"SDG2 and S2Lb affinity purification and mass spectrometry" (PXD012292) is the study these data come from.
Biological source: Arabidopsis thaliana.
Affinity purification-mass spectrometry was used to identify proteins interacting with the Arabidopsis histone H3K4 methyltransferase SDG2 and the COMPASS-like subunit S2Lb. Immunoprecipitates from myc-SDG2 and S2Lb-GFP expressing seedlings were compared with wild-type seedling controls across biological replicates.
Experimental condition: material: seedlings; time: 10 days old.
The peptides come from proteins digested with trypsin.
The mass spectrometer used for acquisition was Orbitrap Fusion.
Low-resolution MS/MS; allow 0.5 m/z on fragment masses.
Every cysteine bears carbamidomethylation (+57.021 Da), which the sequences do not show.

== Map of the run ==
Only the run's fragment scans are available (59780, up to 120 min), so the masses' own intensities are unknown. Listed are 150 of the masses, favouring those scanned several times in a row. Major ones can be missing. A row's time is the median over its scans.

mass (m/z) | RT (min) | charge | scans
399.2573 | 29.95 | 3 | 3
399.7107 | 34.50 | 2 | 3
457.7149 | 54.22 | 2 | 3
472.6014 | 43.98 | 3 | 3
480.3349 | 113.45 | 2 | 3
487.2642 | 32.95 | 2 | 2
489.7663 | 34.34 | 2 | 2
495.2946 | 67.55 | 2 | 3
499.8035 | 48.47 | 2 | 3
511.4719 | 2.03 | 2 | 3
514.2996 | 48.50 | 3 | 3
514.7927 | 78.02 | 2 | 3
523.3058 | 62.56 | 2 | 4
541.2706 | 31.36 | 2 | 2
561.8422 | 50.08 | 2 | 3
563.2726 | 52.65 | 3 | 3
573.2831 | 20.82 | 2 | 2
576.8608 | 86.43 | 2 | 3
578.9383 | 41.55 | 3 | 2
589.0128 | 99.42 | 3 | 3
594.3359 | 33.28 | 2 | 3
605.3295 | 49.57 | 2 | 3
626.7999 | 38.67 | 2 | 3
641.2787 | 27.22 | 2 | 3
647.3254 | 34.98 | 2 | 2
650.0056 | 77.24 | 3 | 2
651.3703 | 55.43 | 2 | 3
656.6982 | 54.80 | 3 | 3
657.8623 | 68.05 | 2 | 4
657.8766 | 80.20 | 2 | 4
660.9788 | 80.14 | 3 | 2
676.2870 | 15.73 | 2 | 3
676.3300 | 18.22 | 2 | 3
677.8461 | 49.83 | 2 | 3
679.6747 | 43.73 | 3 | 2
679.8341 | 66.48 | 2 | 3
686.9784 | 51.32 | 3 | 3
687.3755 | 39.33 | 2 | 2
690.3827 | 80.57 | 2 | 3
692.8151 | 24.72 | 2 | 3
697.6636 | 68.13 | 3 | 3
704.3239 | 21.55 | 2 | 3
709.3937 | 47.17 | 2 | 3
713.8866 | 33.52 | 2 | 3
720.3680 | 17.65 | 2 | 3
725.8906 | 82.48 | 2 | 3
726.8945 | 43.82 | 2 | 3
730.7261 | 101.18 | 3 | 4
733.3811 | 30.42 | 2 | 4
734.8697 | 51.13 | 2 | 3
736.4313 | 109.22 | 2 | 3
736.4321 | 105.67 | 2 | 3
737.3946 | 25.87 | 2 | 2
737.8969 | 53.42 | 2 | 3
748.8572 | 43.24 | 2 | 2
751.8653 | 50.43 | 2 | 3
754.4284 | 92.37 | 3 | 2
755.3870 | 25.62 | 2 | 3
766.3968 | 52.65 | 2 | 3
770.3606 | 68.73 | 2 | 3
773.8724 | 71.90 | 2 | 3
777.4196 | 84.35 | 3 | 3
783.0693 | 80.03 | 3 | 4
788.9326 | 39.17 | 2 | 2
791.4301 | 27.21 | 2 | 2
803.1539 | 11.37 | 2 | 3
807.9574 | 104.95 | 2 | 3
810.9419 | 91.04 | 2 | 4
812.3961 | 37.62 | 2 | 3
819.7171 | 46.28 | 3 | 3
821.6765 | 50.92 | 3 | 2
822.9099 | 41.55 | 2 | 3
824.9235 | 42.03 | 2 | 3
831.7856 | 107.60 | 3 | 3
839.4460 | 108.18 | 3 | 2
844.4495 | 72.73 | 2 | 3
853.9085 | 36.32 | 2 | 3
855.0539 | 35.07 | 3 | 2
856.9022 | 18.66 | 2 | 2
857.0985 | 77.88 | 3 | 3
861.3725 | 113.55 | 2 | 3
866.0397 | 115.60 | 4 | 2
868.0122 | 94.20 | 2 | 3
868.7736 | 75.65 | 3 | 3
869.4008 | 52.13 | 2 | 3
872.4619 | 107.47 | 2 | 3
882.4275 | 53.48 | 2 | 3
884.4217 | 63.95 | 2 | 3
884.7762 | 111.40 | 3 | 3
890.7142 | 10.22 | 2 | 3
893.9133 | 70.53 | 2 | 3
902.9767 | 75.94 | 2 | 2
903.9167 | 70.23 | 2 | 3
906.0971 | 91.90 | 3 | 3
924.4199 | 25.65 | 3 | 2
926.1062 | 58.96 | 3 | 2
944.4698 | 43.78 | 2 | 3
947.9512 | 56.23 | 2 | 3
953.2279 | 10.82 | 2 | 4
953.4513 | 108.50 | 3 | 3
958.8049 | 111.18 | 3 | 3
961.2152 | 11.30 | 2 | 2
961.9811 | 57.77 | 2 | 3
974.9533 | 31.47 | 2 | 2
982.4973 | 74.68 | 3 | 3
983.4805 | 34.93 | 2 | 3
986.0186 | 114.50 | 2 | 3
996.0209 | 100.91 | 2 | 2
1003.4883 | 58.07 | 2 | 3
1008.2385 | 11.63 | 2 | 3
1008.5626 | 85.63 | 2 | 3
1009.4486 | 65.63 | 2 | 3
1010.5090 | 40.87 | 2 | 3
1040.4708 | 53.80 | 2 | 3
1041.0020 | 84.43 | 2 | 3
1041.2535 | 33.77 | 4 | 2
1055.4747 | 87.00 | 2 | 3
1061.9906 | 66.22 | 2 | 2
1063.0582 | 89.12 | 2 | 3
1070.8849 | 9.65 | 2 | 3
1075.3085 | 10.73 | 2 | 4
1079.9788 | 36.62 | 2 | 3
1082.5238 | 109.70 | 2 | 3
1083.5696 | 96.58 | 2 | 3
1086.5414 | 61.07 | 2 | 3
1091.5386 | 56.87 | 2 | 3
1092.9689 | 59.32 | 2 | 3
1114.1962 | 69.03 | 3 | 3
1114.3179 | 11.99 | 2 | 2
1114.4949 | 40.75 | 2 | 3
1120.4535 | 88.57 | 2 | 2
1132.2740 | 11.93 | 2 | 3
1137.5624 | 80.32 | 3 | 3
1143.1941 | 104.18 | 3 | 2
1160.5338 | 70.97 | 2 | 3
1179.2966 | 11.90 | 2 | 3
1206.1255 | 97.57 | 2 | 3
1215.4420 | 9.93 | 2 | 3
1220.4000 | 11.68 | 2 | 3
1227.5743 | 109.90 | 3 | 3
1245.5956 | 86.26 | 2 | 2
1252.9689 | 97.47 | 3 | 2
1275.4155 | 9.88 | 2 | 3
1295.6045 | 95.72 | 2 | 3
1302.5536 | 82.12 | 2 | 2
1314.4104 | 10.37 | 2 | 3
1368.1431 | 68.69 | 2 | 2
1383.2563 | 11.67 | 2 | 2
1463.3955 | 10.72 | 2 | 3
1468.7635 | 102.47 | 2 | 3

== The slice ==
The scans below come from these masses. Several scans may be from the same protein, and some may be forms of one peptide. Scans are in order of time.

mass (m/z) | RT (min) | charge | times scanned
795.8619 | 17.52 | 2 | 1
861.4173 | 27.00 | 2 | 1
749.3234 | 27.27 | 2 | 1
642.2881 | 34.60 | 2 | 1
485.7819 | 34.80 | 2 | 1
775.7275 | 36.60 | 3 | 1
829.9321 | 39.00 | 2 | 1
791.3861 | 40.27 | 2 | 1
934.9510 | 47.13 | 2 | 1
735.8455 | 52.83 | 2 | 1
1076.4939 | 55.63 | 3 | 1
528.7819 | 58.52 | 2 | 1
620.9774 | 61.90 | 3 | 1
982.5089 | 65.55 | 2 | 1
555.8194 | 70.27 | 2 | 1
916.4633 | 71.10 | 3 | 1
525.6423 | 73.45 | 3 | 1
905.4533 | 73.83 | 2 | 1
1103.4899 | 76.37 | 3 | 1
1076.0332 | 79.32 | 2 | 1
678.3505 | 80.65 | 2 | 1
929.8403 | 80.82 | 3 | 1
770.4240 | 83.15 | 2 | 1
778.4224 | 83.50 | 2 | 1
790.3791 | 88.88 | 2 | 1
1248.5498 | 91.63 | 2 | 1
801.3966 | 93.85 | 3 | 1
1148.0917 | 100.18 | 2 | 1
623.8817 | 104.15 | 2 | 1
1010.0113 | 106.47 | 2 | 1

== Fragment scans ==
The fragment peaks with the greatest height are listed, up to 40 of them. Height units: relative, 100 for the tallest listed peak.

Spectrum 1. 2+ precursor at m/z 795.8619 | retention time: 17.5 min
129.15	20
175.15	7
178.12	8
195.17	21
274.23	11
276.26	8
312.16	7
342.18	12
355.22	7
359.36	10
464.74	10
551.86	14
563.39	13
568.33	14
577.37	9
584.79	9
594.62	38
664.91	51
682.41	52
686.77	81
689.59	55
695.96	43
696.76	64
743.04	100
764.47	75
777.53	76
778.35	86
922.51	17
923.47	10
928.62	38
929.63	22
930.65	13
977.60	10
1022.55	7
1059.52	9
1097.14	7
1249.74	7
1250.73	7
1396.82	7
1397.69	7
Assigned peaks:
y3 +HAK	355.22
y8	922.51
y10++ +NV	568.33
y11 +N	1249.74
y12 +M(ox)	1396.82
b2 +GH	195.17
b3 +M(ox)	342.18
y1-H2O	129.15
b2-NH3	178.12
y8 M+1	923.47
y11 M+1	1250.73
y12 M+1	1397.69
Assignment: GHM(ox)NNVSSVM(ox)FHAK (confidence 0.90)

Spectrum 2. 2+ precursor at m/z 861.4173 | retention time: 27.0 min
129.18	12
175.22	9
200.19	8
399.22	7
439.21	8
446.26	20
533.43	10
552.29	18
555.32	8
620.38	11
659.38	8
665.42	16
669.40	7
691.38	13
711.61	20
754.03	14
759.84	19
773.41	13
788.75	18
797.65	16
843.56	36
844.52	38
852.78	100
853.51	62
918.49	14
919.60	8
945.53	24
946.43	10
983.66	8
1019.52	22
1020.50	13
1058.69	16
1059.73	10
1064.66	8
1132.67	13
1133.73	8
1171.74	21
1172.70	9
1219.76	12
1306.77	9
Assigned peaks:
y4	446.26
y5 +S	533.43
y6 +S	620.38
y7 +A	691.38
y9 +VQ	918.49
y10 +T	1019.52
y11 +L	1132.67
y12 +S	1219.76
y13 +S	1306.77
y14++ +D	711.61
y16++ +AT	797.65
b2 +QA	200.19
y1-H2O	129.18
b4-NH3	399.22
precursor-H2O++	852.78
y9 M+1	919.60
y10 M+1	1020.50
y11 M+1	1133.73
Assignment: QATDSSLTVQASSPSDK (confidence 0.99)

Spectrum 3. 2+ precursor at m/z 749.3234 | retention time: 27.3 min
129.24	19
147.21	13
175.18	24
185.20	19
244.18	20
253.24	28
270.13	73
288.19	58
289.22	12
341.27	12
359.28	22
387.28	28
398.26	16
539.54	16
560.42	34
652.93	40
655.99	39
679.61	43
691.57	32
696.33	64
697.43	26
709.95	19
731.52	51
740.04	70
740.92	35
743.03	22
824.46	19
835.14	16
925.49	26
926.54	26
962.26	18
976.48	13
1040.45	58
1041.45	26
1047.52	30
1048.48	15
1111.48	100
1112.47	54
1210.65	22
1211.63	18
Assigned peaks:
y6	824.46
y7 +T	925.49
y8 +D	1040.45
y9 +A	1111.48
y10 +V	1210.65
b3 +SSL	288.19
b4 +V	387.28
b3-H2O	270.13
b10-H2O	1047.52
a2	147.21
a4	359.28
b2 or y1	175.18
precursor-H2O++	740.04
y8 M+1	1041.45
b10-H2O M+1	1048.48
y9 M+1	1112.47
y10 M+1	1211.63
Assignment: SSLVADTEM(ox)DEER (confidence 0.99)

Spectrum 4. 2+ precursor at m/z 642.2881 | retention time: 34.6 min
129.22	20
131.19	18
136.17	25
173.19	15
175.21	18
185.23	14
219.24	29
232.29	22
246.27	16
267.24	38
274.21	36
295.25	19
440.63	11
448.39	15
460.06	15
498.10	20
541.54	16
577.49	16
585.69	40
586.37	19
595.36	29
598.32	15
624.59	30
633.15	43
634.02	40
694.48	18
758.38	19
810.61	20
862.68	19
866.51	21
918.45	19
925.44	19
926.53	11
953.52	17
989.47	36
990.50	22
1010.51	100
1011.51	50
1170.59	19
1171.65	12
Assigned peaks:
y1 +R	175.21
y2 +G	232.29
y4 +TD	448.39
y5 +F	595.36
y6 +V	694.48
y8 +GD	866.51
y9 +S	953.52
y10 +G	1010.51
y11 +C	1170.59
y11++	585.69
b2 +IC	274.21
a2	246.27
precursor-H2O++	633.15
y10 M+1	1011.51
y11 M+1	1171.65
Assignment: ICGSGDVFTDGR (confidence 0.99)

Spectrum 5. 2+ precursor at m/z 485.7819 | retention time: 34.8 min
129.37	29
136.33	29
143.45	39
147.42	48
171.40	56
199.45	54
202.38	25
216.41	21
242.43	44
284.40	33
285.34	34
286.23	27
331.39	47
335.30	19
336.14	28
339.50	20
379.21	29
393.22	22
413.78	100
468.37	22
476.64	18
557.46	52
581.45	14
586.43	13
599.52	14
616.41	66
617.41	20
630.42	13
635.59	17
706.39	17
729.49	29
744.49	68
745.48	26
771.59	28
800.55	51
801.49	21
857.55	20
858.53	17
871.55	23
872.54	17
Assigned peaks:
y1 +K	147.42
y3 +PS	331.39
y6 +GLD	616.41
y7 +I	729.49
y8 +A	800.55
y9 +A	871.55
b2 +VA	171.40
b3 +A	242.43
y1-H2O	129.37
y6-NH3	599.52
a2	143.45
y6 M+1	617.41
y8 M+1	801.49
Assignment: VAAIGLDPSK (confidence 0.99)

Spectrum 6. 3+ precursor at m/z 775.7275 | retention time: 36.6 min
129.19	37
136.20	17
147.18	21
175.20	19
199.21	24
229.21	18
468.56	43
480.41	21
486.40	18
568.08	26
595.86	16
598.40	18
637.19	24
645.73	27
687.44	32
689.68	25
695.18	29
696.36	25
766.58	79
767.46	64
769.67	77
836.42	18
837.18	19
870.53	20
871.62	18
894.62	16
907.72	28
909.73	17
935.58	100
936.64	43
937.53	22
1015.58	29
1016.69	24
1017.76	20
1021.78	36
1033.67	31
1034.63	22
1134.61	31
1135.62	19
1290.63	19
Assigned peaks: none made
Assignment: no reliable match

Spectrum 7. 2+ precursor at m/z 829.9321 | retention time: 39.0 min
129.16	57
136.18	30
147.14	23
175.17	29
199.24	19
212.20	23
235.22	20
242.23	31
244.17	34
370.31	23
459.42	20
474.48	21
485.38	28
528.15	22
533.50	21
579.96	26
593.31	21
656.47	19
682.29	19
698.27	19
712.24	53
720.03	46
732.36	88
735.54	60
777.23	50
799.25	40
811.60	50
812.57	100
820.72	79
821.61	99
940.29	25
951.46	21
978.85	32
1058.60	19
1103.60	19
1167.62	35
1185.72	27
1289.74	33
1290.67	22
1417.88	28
Assigned peaks:
y1 +R	175.17
y4 +IVS	474.48
y9	1103.60
y11 +GE	1289.74
y12 +Q	1417.88
b2 +KL	242.23
b3 +Q	370.31
b10	1185.72
b10++	593.31
b10-H2O	1167.62
precursor-H2O++	820.72
y11 M+1	1290.67
Assignment: KLQGEEEELEIVSR (confidence 0.90)

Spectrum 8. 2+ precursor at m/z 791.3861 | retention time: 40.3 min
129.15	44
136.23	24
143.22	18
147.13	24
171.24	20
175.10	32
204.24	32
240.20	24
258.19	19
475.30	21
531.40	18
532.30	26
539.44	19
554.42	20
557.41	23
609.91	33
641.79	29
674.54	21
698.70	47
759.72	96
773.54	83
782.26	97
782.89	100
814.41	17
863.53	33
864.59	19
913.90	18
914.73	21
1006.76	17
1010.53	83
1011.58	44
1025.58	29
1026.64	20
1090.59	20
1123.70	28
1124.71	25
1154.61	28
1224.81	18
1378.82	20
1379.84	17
Assigned peaks:
y1 +K	147.13
y2 +G	204.24
y4 +RD	475.30
y7 +CLD	863.53
y8 +F	1010.53
y9 +I	1123.70
y10 +T	1224.81
y12++ +GN	698.70
b12	1378.82
y1-H2O	129.15
b6-H2O	554.42
b10-NH3	1090.59
precursor-H2O++	782.26
y7 M+1	864.59
y8 M+1	1011.58
y9 M+1	1124.71
b12 M+1	1379.84
Assignment: VSGNTIFCLDRDGK (confidence 0.99)

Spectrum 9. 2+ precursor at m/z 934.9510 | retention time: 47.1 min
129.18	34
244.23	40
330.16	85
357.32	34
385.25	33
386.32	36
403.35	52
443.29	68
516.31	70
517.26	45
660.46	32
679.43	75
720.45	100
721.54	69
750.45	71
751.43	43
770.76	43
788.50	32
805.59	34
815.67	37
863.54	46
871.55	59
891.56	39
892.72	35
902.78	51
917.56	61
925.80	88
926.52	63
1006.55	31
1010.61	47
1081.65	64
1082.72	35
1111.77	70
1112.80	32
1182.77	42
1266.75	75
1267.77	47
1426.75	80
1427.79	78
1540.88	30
Assigned peaks:
y3 +QQK	403.35
y4 +L	516.31
y5 +Y	679.43
y6 +A	750.45
y7 +I	863.54
y8 +M(ox)	1010.61
y9 +A	1081.65
y11 +GQ	1266.75
y12 +C	1426.75
y13++ +L	770.76
b3 +NSQ	330.16
b4 +L	443.29
b6 +CG	660.46
b7 +Q	788.50
b9 +AM(ox)	1006.55
y1-H2O	129.18
y3-H2O	385.25
precursor-H2O++	925.80
y6 M+1	751.43
y9 M+1	1082.72
y11 M+1	1267.77
y12 M+1	1427.79
Assignment: NSQLCGQAM(ox)IAYLQQK (confidence 0.99)

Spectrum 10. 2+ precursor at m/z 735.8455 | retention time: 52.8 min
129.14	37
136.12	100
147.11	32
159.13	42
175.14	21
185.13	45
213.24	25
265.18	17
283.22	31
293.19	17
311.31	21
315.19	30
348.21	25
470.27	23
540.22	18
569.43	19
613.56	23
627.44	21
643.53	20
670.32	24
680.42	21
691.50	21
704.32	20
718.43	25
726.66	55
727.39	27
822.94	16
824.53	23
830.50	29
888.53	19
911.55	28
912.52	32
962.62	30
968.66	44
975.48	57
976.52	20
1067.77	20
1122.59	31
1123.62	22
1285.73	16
Assigned peaks:
y1 +K	147.11
y3 +CY	470.27
y4 +V	569.43
y5 +T	670.32
y7 +AM(ox)	888.53
y8 +S	975.48
y9 +F	1122.59
y10 +Y	1285.73
y10++	643.53
b2 +LA	185.13
b3 +Y	348.21
y1-H2O	129.14
y2-NH3	293.19
precursor-H2O++	726.66
imm. Y	136.12
y8 M+1	976.52
y9 M+1	1123.62
Assignment: LAYFSAM(ox)TVCYK isolated at M+1 (confidence 0.99)

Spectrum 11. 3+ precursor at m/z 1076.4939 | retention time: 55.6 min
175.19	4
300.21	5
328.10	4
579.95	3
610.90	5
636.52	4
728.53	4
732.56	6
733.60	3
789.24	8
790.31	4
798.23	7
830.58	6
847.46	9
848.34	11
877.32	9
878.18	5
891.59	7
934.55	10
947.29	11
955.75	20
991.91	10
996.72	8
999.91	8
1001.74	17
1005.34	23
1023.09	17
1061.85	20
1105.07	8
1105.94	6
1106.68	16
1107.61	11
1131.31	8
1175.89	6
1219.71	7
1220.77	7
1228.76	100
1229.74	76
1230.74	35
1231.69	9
Assigned peaks:
y1 +R	175.19
y9	934.55
y11 +GD	1106.68
y12 +L	1219.71
b15++	798.23
b16++ +V	847.46
b18++ +SE	955.75
b19++ +V	1005.34
b20++ +L	1061.85
y8 or y25+++	877.32
y11 M+1	1107.61
Assignment: KGNPDSHSPEEESSLVSEVLGDGPNTSDSTR (confidence 0.90)

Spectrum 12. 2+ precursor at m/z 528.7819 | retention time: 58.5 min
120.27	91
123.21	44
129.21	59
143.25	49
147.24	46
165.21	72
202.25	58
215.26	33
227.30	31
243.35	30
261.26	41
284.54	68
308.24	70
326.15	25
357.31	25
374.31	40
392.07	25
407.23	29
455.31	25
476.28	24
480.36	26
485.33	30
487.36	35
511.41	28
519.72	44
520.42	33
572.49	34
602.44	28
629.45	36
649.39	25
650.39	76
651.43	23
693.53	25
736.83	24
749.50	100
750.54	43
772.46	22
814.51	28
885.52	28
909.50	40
Assigned peaks:
y1 +K	147.24
y2 +N	261.26
y3 +L	374.31
y4 +L	487.36
y5 +Y	650.39
y5++	326.15
y6 +V	749.50
y7 +C	909.50
y7++	455.31
b2 +FC	308.24
b3 +V	407.23
y1-H2O	129.21
y3-NH3	357.31
precursor-H2O++	519.72
y5 M+1	651.43
y6 M+1	750.54
Assignment: FCVYLLNK (confidence 0.99)

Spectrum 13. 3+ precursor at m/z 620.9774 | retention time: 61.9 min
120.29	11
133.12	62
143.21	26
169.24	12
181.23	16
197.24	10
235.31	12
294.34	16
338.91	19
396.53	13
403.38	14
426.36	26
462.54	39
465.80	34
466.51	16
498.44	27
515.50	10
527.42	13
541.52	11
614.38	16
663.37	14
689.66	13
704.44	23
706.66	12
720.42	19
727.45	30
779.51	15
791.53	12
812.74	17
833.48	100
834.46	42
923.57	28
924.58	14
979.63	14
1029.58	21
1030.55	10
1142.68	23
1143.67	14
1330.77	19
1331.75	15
Assigned peaks: none made
Assignment: unknown

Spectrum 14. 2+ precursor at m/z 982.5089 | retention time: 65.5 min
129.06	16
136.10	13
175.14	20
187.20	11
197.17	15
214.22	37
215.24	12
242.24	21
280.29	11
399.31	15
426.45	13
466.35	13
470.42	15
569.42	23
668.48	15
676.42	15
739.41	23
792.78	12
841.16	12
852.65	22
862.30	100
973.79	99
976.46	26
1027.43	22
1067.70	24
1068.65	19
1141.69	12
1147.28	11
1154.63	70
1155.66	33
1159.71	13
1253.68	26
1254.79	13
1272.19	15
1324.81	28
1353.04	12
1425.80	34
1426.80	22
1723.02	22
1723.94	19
Assigned peaks:
y1 +R	175.14
y3 +YQ	466.35
y5 +SD	668.48
y6 +A	739.41
y7 +I	852.65
y10 +SGA	1067.70
y11 +S	1154.63
y12 +V	1253.68
y13 +A	1324.81
y14 +T	1425.80
y17 +PSI	1723.02
y17++	862.30
b2 +QI	242.24
b4 +PS	426.45
a2	214.22
precursor-H2O++	973.79
imm. Y	136.10
y10 M+1	1068.65
y11 M+1	1155.66
y12 M+1	1254.79
y14 M+1	1426.80
y17 M+1	1723.94
Assignment: QIPSITAVSSGAIASDYQR (confidence 0.99)

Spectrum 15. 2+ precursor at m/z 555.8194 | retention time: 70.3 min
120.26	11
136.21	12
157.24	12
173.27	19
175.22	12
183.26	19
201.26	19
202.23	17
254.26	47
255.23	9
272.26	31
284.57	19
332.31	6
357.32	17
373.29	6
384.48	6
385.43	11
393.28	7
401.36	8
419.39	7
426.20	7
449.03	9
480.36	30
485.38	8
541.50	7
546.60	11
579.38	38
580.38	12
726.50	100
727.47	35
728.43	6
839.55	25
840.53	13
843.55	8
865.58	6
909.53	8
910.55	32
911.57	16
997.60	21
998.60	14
Assigned peaks:
y1 +R	175.22
y3 +AF	393.28
y4 +S	480.36
y5 +V	579.38
y6 +F	726.50
y7 +I	839.55
y8 +A	910.55
y9 +S	997.60
b2 +LS	201.26
b3 +A	272.26
b4 +I	385.43
y1-H2O	157.24
b2-H2O	183.26
b3-H2O	254.26
a2	173.27
a4	357.32
imm. F	120.26
y5 M+1	580.38
y6 M+1	727.47
y7 M+1	840.53
y8 M+1	911.57
y9 M+1	998.60
Assignment: LSAIFVSAFR (confidence 0.99)

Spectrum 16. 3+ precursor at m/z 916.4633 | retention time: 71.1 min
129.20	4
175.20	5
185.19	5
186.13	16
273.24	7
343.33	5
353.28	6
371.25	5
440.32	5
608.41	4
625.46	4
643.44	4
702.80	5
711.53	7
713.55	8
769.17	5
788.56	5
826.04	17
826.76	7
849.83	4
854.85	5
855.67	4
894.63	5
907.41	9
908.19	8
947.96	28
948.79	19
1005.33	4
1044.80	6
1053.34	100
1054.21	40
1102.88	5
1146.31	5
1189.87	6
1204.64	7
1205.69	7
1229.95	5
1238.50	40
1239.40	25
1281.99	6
Assigned peaks:
y1 +R	175.20
y6	713.55
y13++	711.53
y17++	947.96
y19++ +PI	1053.34
y20++ +V	1102.88
y21++ +S	1146.31
y22++ +S	1189.87
y23++ +P	1238.50
y23+++	826.04
y24++ +S	1281.99
b2 +NA	186.13
b3 +S	273.24
b7	643.44
b4-NH3	353.28
b5-NH3	440.32
b7-H2O	625.46
b10-NH3	907.41
Assignment: NASPSSVPIACIEAGNEHSLPNLTLR (confidence 0.90)

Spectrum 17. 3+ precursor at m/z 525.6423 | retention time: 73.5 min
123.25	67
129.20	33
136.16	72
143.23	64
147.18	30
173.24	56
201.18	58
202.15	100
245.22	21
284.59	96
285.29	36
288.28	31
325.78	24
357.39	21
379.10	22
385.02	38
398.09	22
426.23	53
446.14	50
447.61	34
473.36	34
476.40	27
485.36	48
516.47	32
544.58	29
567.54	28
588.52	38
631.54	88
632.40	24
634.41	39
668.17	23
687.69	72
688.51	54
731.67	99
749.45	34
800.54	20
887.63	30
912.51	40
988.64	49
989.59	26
Assigned peaks:
y4	473.36
y5 +D	588.52
y7 +IV	800.54
y8 +S	887.63
y9 +T	988.64
y10++ +V	544.58
y12++ +SS	631.54
y14++ +SL	731.67
b2 +IS	201.18
y2-H2O	285.29
b10-H2O++	485.36
a2	173.24
y6 or y13++	687.69
y9 M+1	989.59
Assignment: ISLSSVTSIVDGLKR (confidence 0.99)

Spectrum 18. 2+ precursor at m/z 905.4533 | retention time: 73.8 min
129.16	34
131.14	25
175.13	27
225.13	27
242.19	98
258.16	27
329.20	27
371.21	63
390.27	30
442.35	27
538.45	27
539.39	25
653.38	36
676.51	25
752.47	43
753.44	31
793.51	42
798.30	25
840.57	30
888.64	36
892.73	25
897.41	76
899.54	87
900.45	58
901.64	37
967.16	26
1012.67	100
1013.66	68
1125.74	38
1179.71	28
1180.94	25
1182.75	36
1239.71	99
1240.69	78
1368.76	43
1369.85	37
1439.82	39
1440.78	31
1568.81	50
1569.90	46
Assigned peaks:
y1 +R	175.13
y4 +EAY	538.45
y5 +D	653.38
y6 +V	752.47
y7 +F	899.54
y8 +L	1012.67
y9 +I	1125.74
y10 +G	1182.75
y11 +G	1239.71
y12 +E	1368.76
y13 +A	1439.82
y14 +E	1568.81
b2 +IQ	242.19
b3 +E	371.21
b4 +A	442.35
b8	798.30
b2-NH3	225.13
y7 M+1	900.45
y8 M+1	1013.66
y11 M+1	1240.69
y12 M+1	1369.85
y13 M+1	1440.78
y14 M+1	1569.90
Assignment: IQEAEGGILFVDEAYR (confidence 0.99)

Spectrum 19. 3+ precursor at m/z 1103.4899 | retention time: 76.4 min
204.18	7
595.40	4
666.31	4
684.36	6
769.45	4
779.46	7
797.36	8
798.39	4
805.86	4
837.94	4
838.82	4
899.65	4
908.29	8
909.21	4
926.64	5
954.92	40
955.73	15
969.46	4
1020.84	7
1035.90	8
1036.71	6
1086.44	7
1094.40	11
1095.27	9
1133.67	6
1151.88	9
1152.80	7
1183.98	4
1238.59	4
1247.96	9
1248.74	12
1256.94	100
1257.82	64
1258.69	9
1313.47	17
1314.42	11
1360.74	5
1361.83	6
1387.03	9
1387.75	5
Assigned peaks:
y5	595.40
y8 +TTE	926.64
y18++	1020.84
y20++ +DF	1151.88
y21+++ +L	805.86
y22++ +P	1256.94
y23++ +L	1313.47
y24++ +F	1387.03
b6	684.36
b7 +L	797.36
b6-H2O	666.31
y19++ or a10	1094.40
y22-H2O++ or y22-NH3++	1247.96
b7 M+1	798.39
Assignment: SDSSCFLPLDFENSSQDSQTHTTETTFVK (confidence 0.90)

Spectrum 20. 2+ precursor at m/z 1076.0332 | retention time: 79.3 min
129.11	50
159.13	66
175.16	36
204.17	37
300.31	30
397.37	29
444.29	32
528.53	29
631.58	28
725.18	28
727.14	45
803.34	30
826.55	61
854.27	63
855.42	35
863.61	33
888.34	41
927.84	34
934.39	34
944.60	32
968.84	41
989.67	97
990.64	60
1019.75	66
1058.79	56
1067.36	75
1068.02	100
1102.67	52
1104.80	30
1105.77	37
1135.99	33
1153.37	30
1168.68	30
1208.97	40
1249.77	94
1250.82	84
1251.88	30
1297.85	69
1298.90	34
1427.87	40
Assigned peaks:
y3 +HIK	397.37
y6 +TLN	725.18
y7 +T	826.55
y8 +Y	989.67
y9 +I	1102.67
y10 +F	1249.77
y16++	968.84
b8	803.34
y1-H2O	129.11
precursor-H2O++	1067.36
imm. W	159.13
y8 M+1	990.64
y10 M+1	1250.82
Assignment: SGAWDDNGVFIYTTLNHIK (confidence 0.90)

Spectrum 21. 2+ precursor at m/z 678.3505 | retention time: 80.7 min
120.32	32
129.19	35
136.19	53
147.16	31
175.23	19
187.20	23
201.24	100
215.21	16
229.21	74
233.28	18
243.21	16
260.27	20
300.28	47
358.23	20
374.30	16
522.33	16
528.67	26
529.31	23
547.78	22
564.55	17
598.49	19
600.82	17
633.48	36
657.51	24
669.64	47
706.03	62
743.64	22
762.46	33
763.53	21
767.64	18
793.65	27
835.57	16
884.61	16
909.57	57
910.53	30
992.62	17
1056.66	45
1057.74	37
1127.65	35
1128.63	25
Assigned peaks:
y1 +K	147.16
y2 +L	260.27
y5 +PYL	633.48
y6 +E	762.46
y7 +M(ox)	909.57
y8 +F	1056.66
y9 +A	1127.65
y9++	564.55
b2 +DL	229.21
b3 +A	300.28
y1-H2O	129.19
y2-NH3	243.21
a2	201.24
precursor-H2O++	669.64
imm. F	120.32
imm. Y	136.19
y6 M+1	763.53
y7 M+1	910.53
y8 M+1	1057.74
y9 M+1	1128.63
Assignment: DLAFM(ox)EPYLLK (confidence 0.99)

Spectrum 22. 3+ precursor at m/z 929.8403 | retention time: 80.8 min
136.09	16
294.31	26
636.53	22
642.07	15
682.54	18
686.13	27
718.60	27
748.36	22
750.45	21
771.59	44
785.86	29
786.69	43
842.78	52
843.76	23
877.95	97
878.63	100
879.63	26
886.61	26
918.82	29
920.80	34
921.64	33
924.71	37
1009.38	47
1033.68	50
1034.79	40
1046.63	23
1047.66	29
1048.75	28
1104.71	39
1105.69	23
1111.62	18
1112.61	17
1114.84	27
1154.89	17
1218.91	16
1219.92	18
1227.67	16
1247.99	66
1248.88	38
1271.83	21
Assigned peaks:
y7	771.59
y8 +D	886.61
y9 +F	1033.68
y10 +A	1104.71
y21++	1154.89
y23++ +GE	1247.99
b3 +GVH	294.31
b12	1271.83
b12++	636.53
b13++ +V	686.13
b15++ +EA	785.86
b16++ +I	842.78
b19++ +AFD	1009.38
b17++ or y24+++	877.95
y9 M+1	1034.79
y10 M+1	1105.69
Assignment: GVHGEQLSRPPLVEAIAFDPLLAETK (confidence 0.90)

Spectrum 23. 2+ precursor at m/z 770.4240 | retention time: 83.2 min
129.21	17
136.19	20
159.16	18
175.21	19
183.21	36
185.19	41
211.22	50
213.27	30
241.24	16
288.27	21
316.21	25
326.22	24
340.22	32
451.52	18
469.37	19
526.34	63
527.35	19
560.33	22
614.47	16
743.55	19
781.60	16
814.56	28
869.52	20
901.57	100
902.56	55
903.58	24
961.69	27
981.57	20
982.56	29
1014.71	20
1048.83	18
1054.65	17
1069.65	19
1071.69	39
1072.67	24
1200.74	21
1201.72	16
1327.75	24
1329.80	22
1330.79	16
Assigned peaks:
y1 +R	175.21
y2 +L	288.27
y5 +VIN	614.47
y6 +E	743.55
y7 +A	814.56
y8 +S	901.57
y8++	451.52
y9 +I	1014.71
y10 +G	1071.69
y11 +E	1200.74
y12 +E	1329.80
b2 +(+26)-LA	211.22
b3 +E	340.22
b4 +E	469.37
b5 +G	526.34
y10-NH3	1054.65
a2	183.21
b5 M+1	527.35
y8 M+1	902.56
y10 M+1	1072.67
y11 M+1	1201.72
y12 M+1	1330.79
Assignment: (+26)-LAEEGISAEVINLR (confidence 0.85) or none of these (confidence 0.15)

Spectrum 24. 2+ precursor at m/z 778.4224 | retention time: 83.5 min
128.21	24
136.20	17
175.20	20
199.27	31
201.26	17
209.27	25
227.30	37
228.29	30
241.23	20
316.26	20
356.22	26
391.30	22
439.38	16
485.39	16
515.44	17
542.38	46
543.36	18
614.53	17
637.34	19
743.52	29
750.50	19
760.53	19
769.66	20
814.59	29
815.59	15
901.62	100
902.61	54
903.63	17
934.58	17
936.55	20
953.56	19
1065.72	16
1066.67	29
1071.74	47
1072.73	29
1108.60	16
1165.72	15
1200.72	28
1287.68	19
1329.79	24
Compared with scan 23, this peptide measures about 16.00 Da heavier. Recurring here: that scan's y1, y5, y6, y7, y8, y10, y11 and y12. Moved by the same mass: scan 23's b2 to 227.30, b3 to 356.22, b4 to 485.39, b5 to 542.38.
Assigned peaks:
y1 +R	175.20
y4 +INL	515.44
y5 +V	614.53
y6 +E	743.52
y7 +A	814.59
y8 +S	901.62
y10 +GI	1071.74
y11 +E	1200.72
y12 +E	1329.79
b2 +(ac)-LA	227.30
b3 +E	356.22
b4 +E	485.39
b5 +G	542.38
b2-H2O	209.27
b6-H2O	637.34
a1	128.21
a2	199.27
precursor-H2O++	769.66
b5 M+1	543.36
y7 M+1	815.59
y8 M+1	902.61
y10 M+1	1072.73
Assignment: (ac)-LAEEGISAEVINLR (confidence 0.85) or none of these (confidence 0.15)

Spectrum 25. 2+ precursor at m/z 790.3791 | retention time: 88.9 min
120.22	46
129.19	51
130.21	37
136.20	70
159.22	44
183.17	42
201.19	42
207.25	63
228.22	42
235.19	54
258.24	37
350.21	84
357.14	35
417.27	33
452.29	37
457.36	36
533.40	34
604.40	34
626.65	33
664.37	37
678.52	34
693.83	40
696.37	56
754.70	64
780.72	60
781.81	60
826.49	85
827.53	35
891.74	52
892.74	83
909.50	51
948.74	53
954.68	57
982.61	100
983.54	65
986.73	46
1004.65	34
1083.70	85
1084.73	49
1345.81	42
Assigned peaks:
y4	452.29
y7 +TSW	826.49
y9 +GV	982.61
y10 +T	1083.70
y12 +DF	1345.81
b2 +AY	235.19
b3 +D	350.21
y1-H2O	129.19
a2	207.25
imm. F	120.22
imm. Y	136.20
imm. W	159.22
y7 M+1	827.53
y9 M+1	983.54
y10 M+1	1084.73
Assignment: AYDFTGVTSWFASK (confidence 0.90)

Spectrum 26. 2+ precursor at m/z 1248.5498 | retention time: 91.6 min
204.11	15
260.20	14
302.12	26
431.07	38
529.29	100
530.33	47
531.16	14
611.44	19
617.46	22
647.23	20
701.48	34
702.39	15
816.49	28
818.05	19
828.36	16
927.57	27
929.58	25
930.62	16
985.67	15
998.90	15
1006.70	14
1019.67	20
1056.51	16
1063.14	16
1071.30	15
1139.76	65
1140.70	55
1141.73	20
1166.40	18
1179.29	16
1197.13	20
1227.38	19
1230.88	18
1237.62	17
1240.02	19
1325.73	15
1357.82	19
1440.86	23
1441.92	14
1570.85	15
Assigned peaks:
y2 +LK	260.20
y5 +PGD	529.29
y7 +GD	701.48
y8 +D	816.49
y9 +L	929.58
y11 +PI	1139.76
y13 +GE	1325.73
y14 +D	1440.86
b3 +DGE	302.12
b4 +E	431.07
b6 +VS	617.46
b8 +FY	927.57
b9 +E	1056.51
b12 +DGE	1357.82
y7 M+1	702.39
y9 M+1	930.62
y11 M+1	1140.70
y14 M+1	1441.92
Assignment: DGEEVSFYEDGEPILDGDPGDLK (confidence 0.99)

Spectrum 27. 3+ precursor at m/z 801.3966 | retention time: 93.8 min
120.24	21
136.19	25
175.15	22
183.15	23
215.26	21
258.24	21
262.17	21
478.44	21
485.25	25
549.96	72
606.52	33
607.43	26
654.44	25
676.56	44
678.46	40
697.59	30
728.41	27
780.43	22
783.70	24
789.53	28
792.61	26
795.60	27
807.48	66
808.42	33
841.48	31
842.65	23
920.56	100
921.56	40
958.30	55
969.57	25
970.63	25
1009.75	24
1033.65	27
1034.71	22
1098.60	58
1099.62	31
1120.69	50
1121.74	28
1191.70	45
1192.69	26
Assigned peaks:
y4	478.44
y5 +E	607.43
y6 +A	678.46
y7 +E	807.48
y8 +I	920.56
y9 +L	1033.65
y10 +S	1120.69
y11 +A	1191.70
b6	728.41
b7 +L	841.48
b8 +Q	969.57
b8++	485.25
b9 +E	1098.60
b9++	549.96
b10++ +I	606.52
y2-H2O	258.24
b12-H2O++	676.56
b14-H2O++ or y7-H2O	789.53
precursor-H2O+++	795.60
y7 M+1	808.42
y8 M+1	921.56
y9 M+1	1034.71
b9 M+1	1099.62
y10 M+1	1121.74
y11 M+1	1192.69
Assignment: LHESCTLQEIASLIEAETTEK (confidence 0.99)

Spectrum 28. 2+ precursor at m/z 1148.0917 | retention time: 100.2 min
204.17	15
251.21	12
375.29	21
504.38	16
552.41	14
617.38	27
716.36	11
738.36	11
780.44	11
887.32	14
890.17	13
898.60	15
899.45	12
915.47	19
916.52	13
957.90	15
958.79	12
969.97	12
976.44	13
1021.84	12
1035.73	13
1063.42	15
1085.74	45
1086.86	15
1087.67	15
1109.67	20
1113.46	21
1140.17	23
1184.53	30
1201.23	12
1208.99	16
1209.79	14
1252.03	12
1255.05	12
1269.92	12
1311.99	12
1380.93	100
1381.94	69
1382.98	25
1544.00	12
Assigned peaks:
y3 +SLR	375.29
y4 +E	504.38
y5 +L	617.38
y9	1085.74
y12 +PVV	1380.93
y13 +Y	1544.00
b2 +SY	251.21
b7	915.47
b7 M+1	916.52
y9 M+1	1086.86
y12 M+1	1381.94
Assignment: SYLNCNYPVVQQLVLESLR (confidence 0.99)

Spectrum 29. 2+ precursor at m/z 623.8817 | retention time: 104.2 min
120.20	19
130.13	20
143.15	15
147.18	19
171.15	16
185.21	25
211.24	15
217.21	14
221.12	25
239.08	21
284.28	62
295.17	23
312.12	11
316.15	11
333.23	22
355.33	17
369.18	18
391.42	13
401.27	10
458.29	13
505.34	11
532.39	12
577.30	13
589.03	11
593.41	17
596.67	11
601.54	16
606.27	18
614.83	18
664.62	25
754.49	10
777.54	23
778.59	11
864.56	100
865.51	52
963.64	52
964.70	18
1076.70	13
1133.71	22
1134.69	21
Assigned peaks:
y1 +K	147.18
y2 +W	333.23
y4 +FL	593.41
y6 +LA	777.54
y7 +S	864.56
y8 +V	963.64
y9 +L	1076.70
y10 +G	1133.71
b2 +LG	171.15
b3 +L	284.28
y1-NH3	130.13
y2-NH3	316.15
a2	143.15
a4	355.33
precursor-H2O++	614.83
imm. F	120.20
y6 M+1	778.59
y7 M+1	865.51
y8 M+1	964.70
Assignment: LGLVSLAFLWK (confidence 0.99)

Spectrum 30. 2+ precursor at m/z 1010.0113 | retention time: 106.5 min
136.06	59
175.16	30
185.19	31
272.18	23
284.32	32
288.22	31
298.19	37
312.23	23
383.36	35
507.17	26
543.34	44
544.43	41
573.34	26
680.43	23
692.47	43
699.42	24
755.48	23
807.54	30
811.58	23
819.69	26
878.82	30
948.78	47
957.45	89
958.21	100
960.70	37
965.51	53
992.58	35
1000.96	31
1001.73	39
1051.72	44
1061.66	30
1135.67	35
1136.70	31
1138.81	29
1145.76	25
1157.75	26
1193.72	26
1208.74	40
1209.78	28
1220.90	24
Assigned peaks:
y1 +R	175.16
y7	819.69
y9 +EI	1061.66
y10 +F	1208.74
b2 +SP	185.19
b3 +L	298.19
b8	811.58
a4	383.36
precursor-H2O++	1000.96
y10 M+1	1209.78
Assignment: SPLIADDVFEIIM(ox)QNAAR (confidence 0.90)

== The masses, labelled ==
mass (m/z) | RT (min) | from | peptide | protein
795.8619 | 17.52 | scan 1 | GHM(ox)NNVSSVM(ox)FHAK | At2g21390 (or a close relative)
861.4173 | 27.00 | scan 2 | QATDSSLTVQASSPSDK | Proline-tRNA ligase (DUF1680) (Q9LXU4)
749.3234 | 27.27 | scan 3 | SSLVADTEM(ox)DEER | Uncharacterized protein (A0A5S9XD64)
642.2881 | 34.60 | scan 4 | ICGSGDVFTDGR | ISA2
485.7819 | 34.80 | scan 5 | VAAIGLDPSK | Diphthine--ammonia ligase (F4J3Q1)
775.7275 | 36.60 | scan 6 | no label | -
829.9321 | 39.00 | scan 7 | KLQGEEEELEIVSR | Diphthine--ammonia ligase (F4J3Q1)
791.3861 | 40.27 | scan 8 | VSGNTIFCLDRDGK | At2g21390 (or a close relative)
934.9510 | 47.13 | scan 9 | NSQLCGQAM(ox)IAYLQQK | At2g21390 (or a close relative)
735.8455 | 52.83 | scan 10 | LAYFSAM(ox)TVCYK isolated at M+1 | At2g21390
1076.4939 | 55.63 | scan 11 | KGNPDSHSPEEESSLVSEVLGDGPNTSDSTR | Diphthine--ammonia ligase (F4J3Q1)
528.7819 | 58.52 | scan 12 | FCVYLLNK | Diphthine--ammonia ligase (F4J3Q1)
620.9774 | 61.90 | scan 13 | no label | -
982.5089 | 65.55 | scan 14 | QIPSITAVSSGAIASDYQR | Diphthine--ammonia ligase (F4J3Q1)
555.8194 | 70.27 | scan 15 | LSAIFVSAFR | Diphthine--ammonia ligase (F4J3Q1)
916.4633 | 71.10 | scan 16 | NASPSSVPIACIEAGNEHSLPNLTLR | Uncharacterized protein (A0A5S9XD64)
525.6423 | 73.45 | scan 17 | ISLSSVTSIVDGLKR | EHD1
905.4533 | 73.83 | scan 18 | IQEAEGGILFVDEAYR | AAA-type ATPase family protein / ankyrin repeat family protein (Q9C5C7)
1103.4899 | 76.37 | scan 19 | SDSSCFLPLDFENSSQDSQTHTTETTFVK | ISA2
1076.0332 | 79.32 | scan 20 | SGAWDDNGVFIYTTLNHIK | At2g21390 (or a close relative)
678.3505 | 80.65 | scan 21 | DLAFM(ox)EPYLLK | Diphthine--ammonia ligase (F4J3Q1)
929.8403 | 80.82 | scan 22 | GVHGEQLSRPPLVEAIAFDPLLAETK | ISA2
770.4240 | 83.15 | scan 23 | (+26)-LAEEGISAEVINLR | PDH2
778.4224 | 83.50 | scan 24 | (ac)-LAEEGISAEVINLR | PDH2
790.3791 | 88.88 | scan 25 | AYDFTGVTSWFASK | EHD1
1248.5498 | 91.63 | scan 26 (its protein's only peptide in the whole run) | DGEEVSFYEDGEPILDGDPGDLK | ERDJ3B (rests on one peptide)
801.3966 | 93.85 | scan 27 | LHESCTLQEIASLIEAETTEK | AAA-type ATPase family protein / ankyrin repeat family protein (Q9C5C7)
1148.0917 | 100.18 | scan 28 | SYLNCNYPVVQQLVLESLR | ISA2
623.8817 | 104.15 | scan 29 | LGLVSLAFLWK | Diphthine--ammonia ligase (F4J3Q1)
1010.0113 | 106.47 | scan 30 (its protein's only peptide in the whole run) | SPLIADDVFEIIM(ox)QNAAR | RNR1 (rests on one peptide)

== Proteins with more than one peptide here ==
- Scans 1, 8, 9, 10 and 20: 5 peptides of Coatomer subunit alpha-2 (At2g21390, Q9SJT9). These scans cover residues 246-259, 534-552, 575-588, 619-634 and 1096-1107 of its 1218 residues. 4 of the peptides could also come from a close relative.
- Scans 3 and 16: 2 peptides of Uncharacterized protein (C24_LOCUS13025, A0A5S9XD64). These scans cover residues 252-264 and 536-561 of its 838 residues.
- Scans 4, 19, 22 and 28: 4 peptides of Isoamylase 2, chloroplastic (ISA2, Q8L735). These scans cover residues 147-175, 498-516, 538-563 and 615-626 of its 882 residues.
- Scans 5, 7, 11, 12, 14, 15, 21 and 29: 8 peptides of Diphthine--ammonia ligase (At3g04480, F4J3Q1). These scans cover residues 104-122, 132-142, 164-173, 178-188, 250-280, 611-632 and 662-671 of its 718 residues.
- Scans 17 and 25: 2 peptides of EH domain-containing protein 1 (EHD1, Q94CF0). These scans cover residues 152-166 and 307-320 of its 545 residues.
- Scans 18 and 27: 2 peptides of AAA-type ATPase family protein / ankyrin repeat family protein (At3g24530, Q9C5C7). These scans cover residues 304-319 and 409-429 of its 481 residues.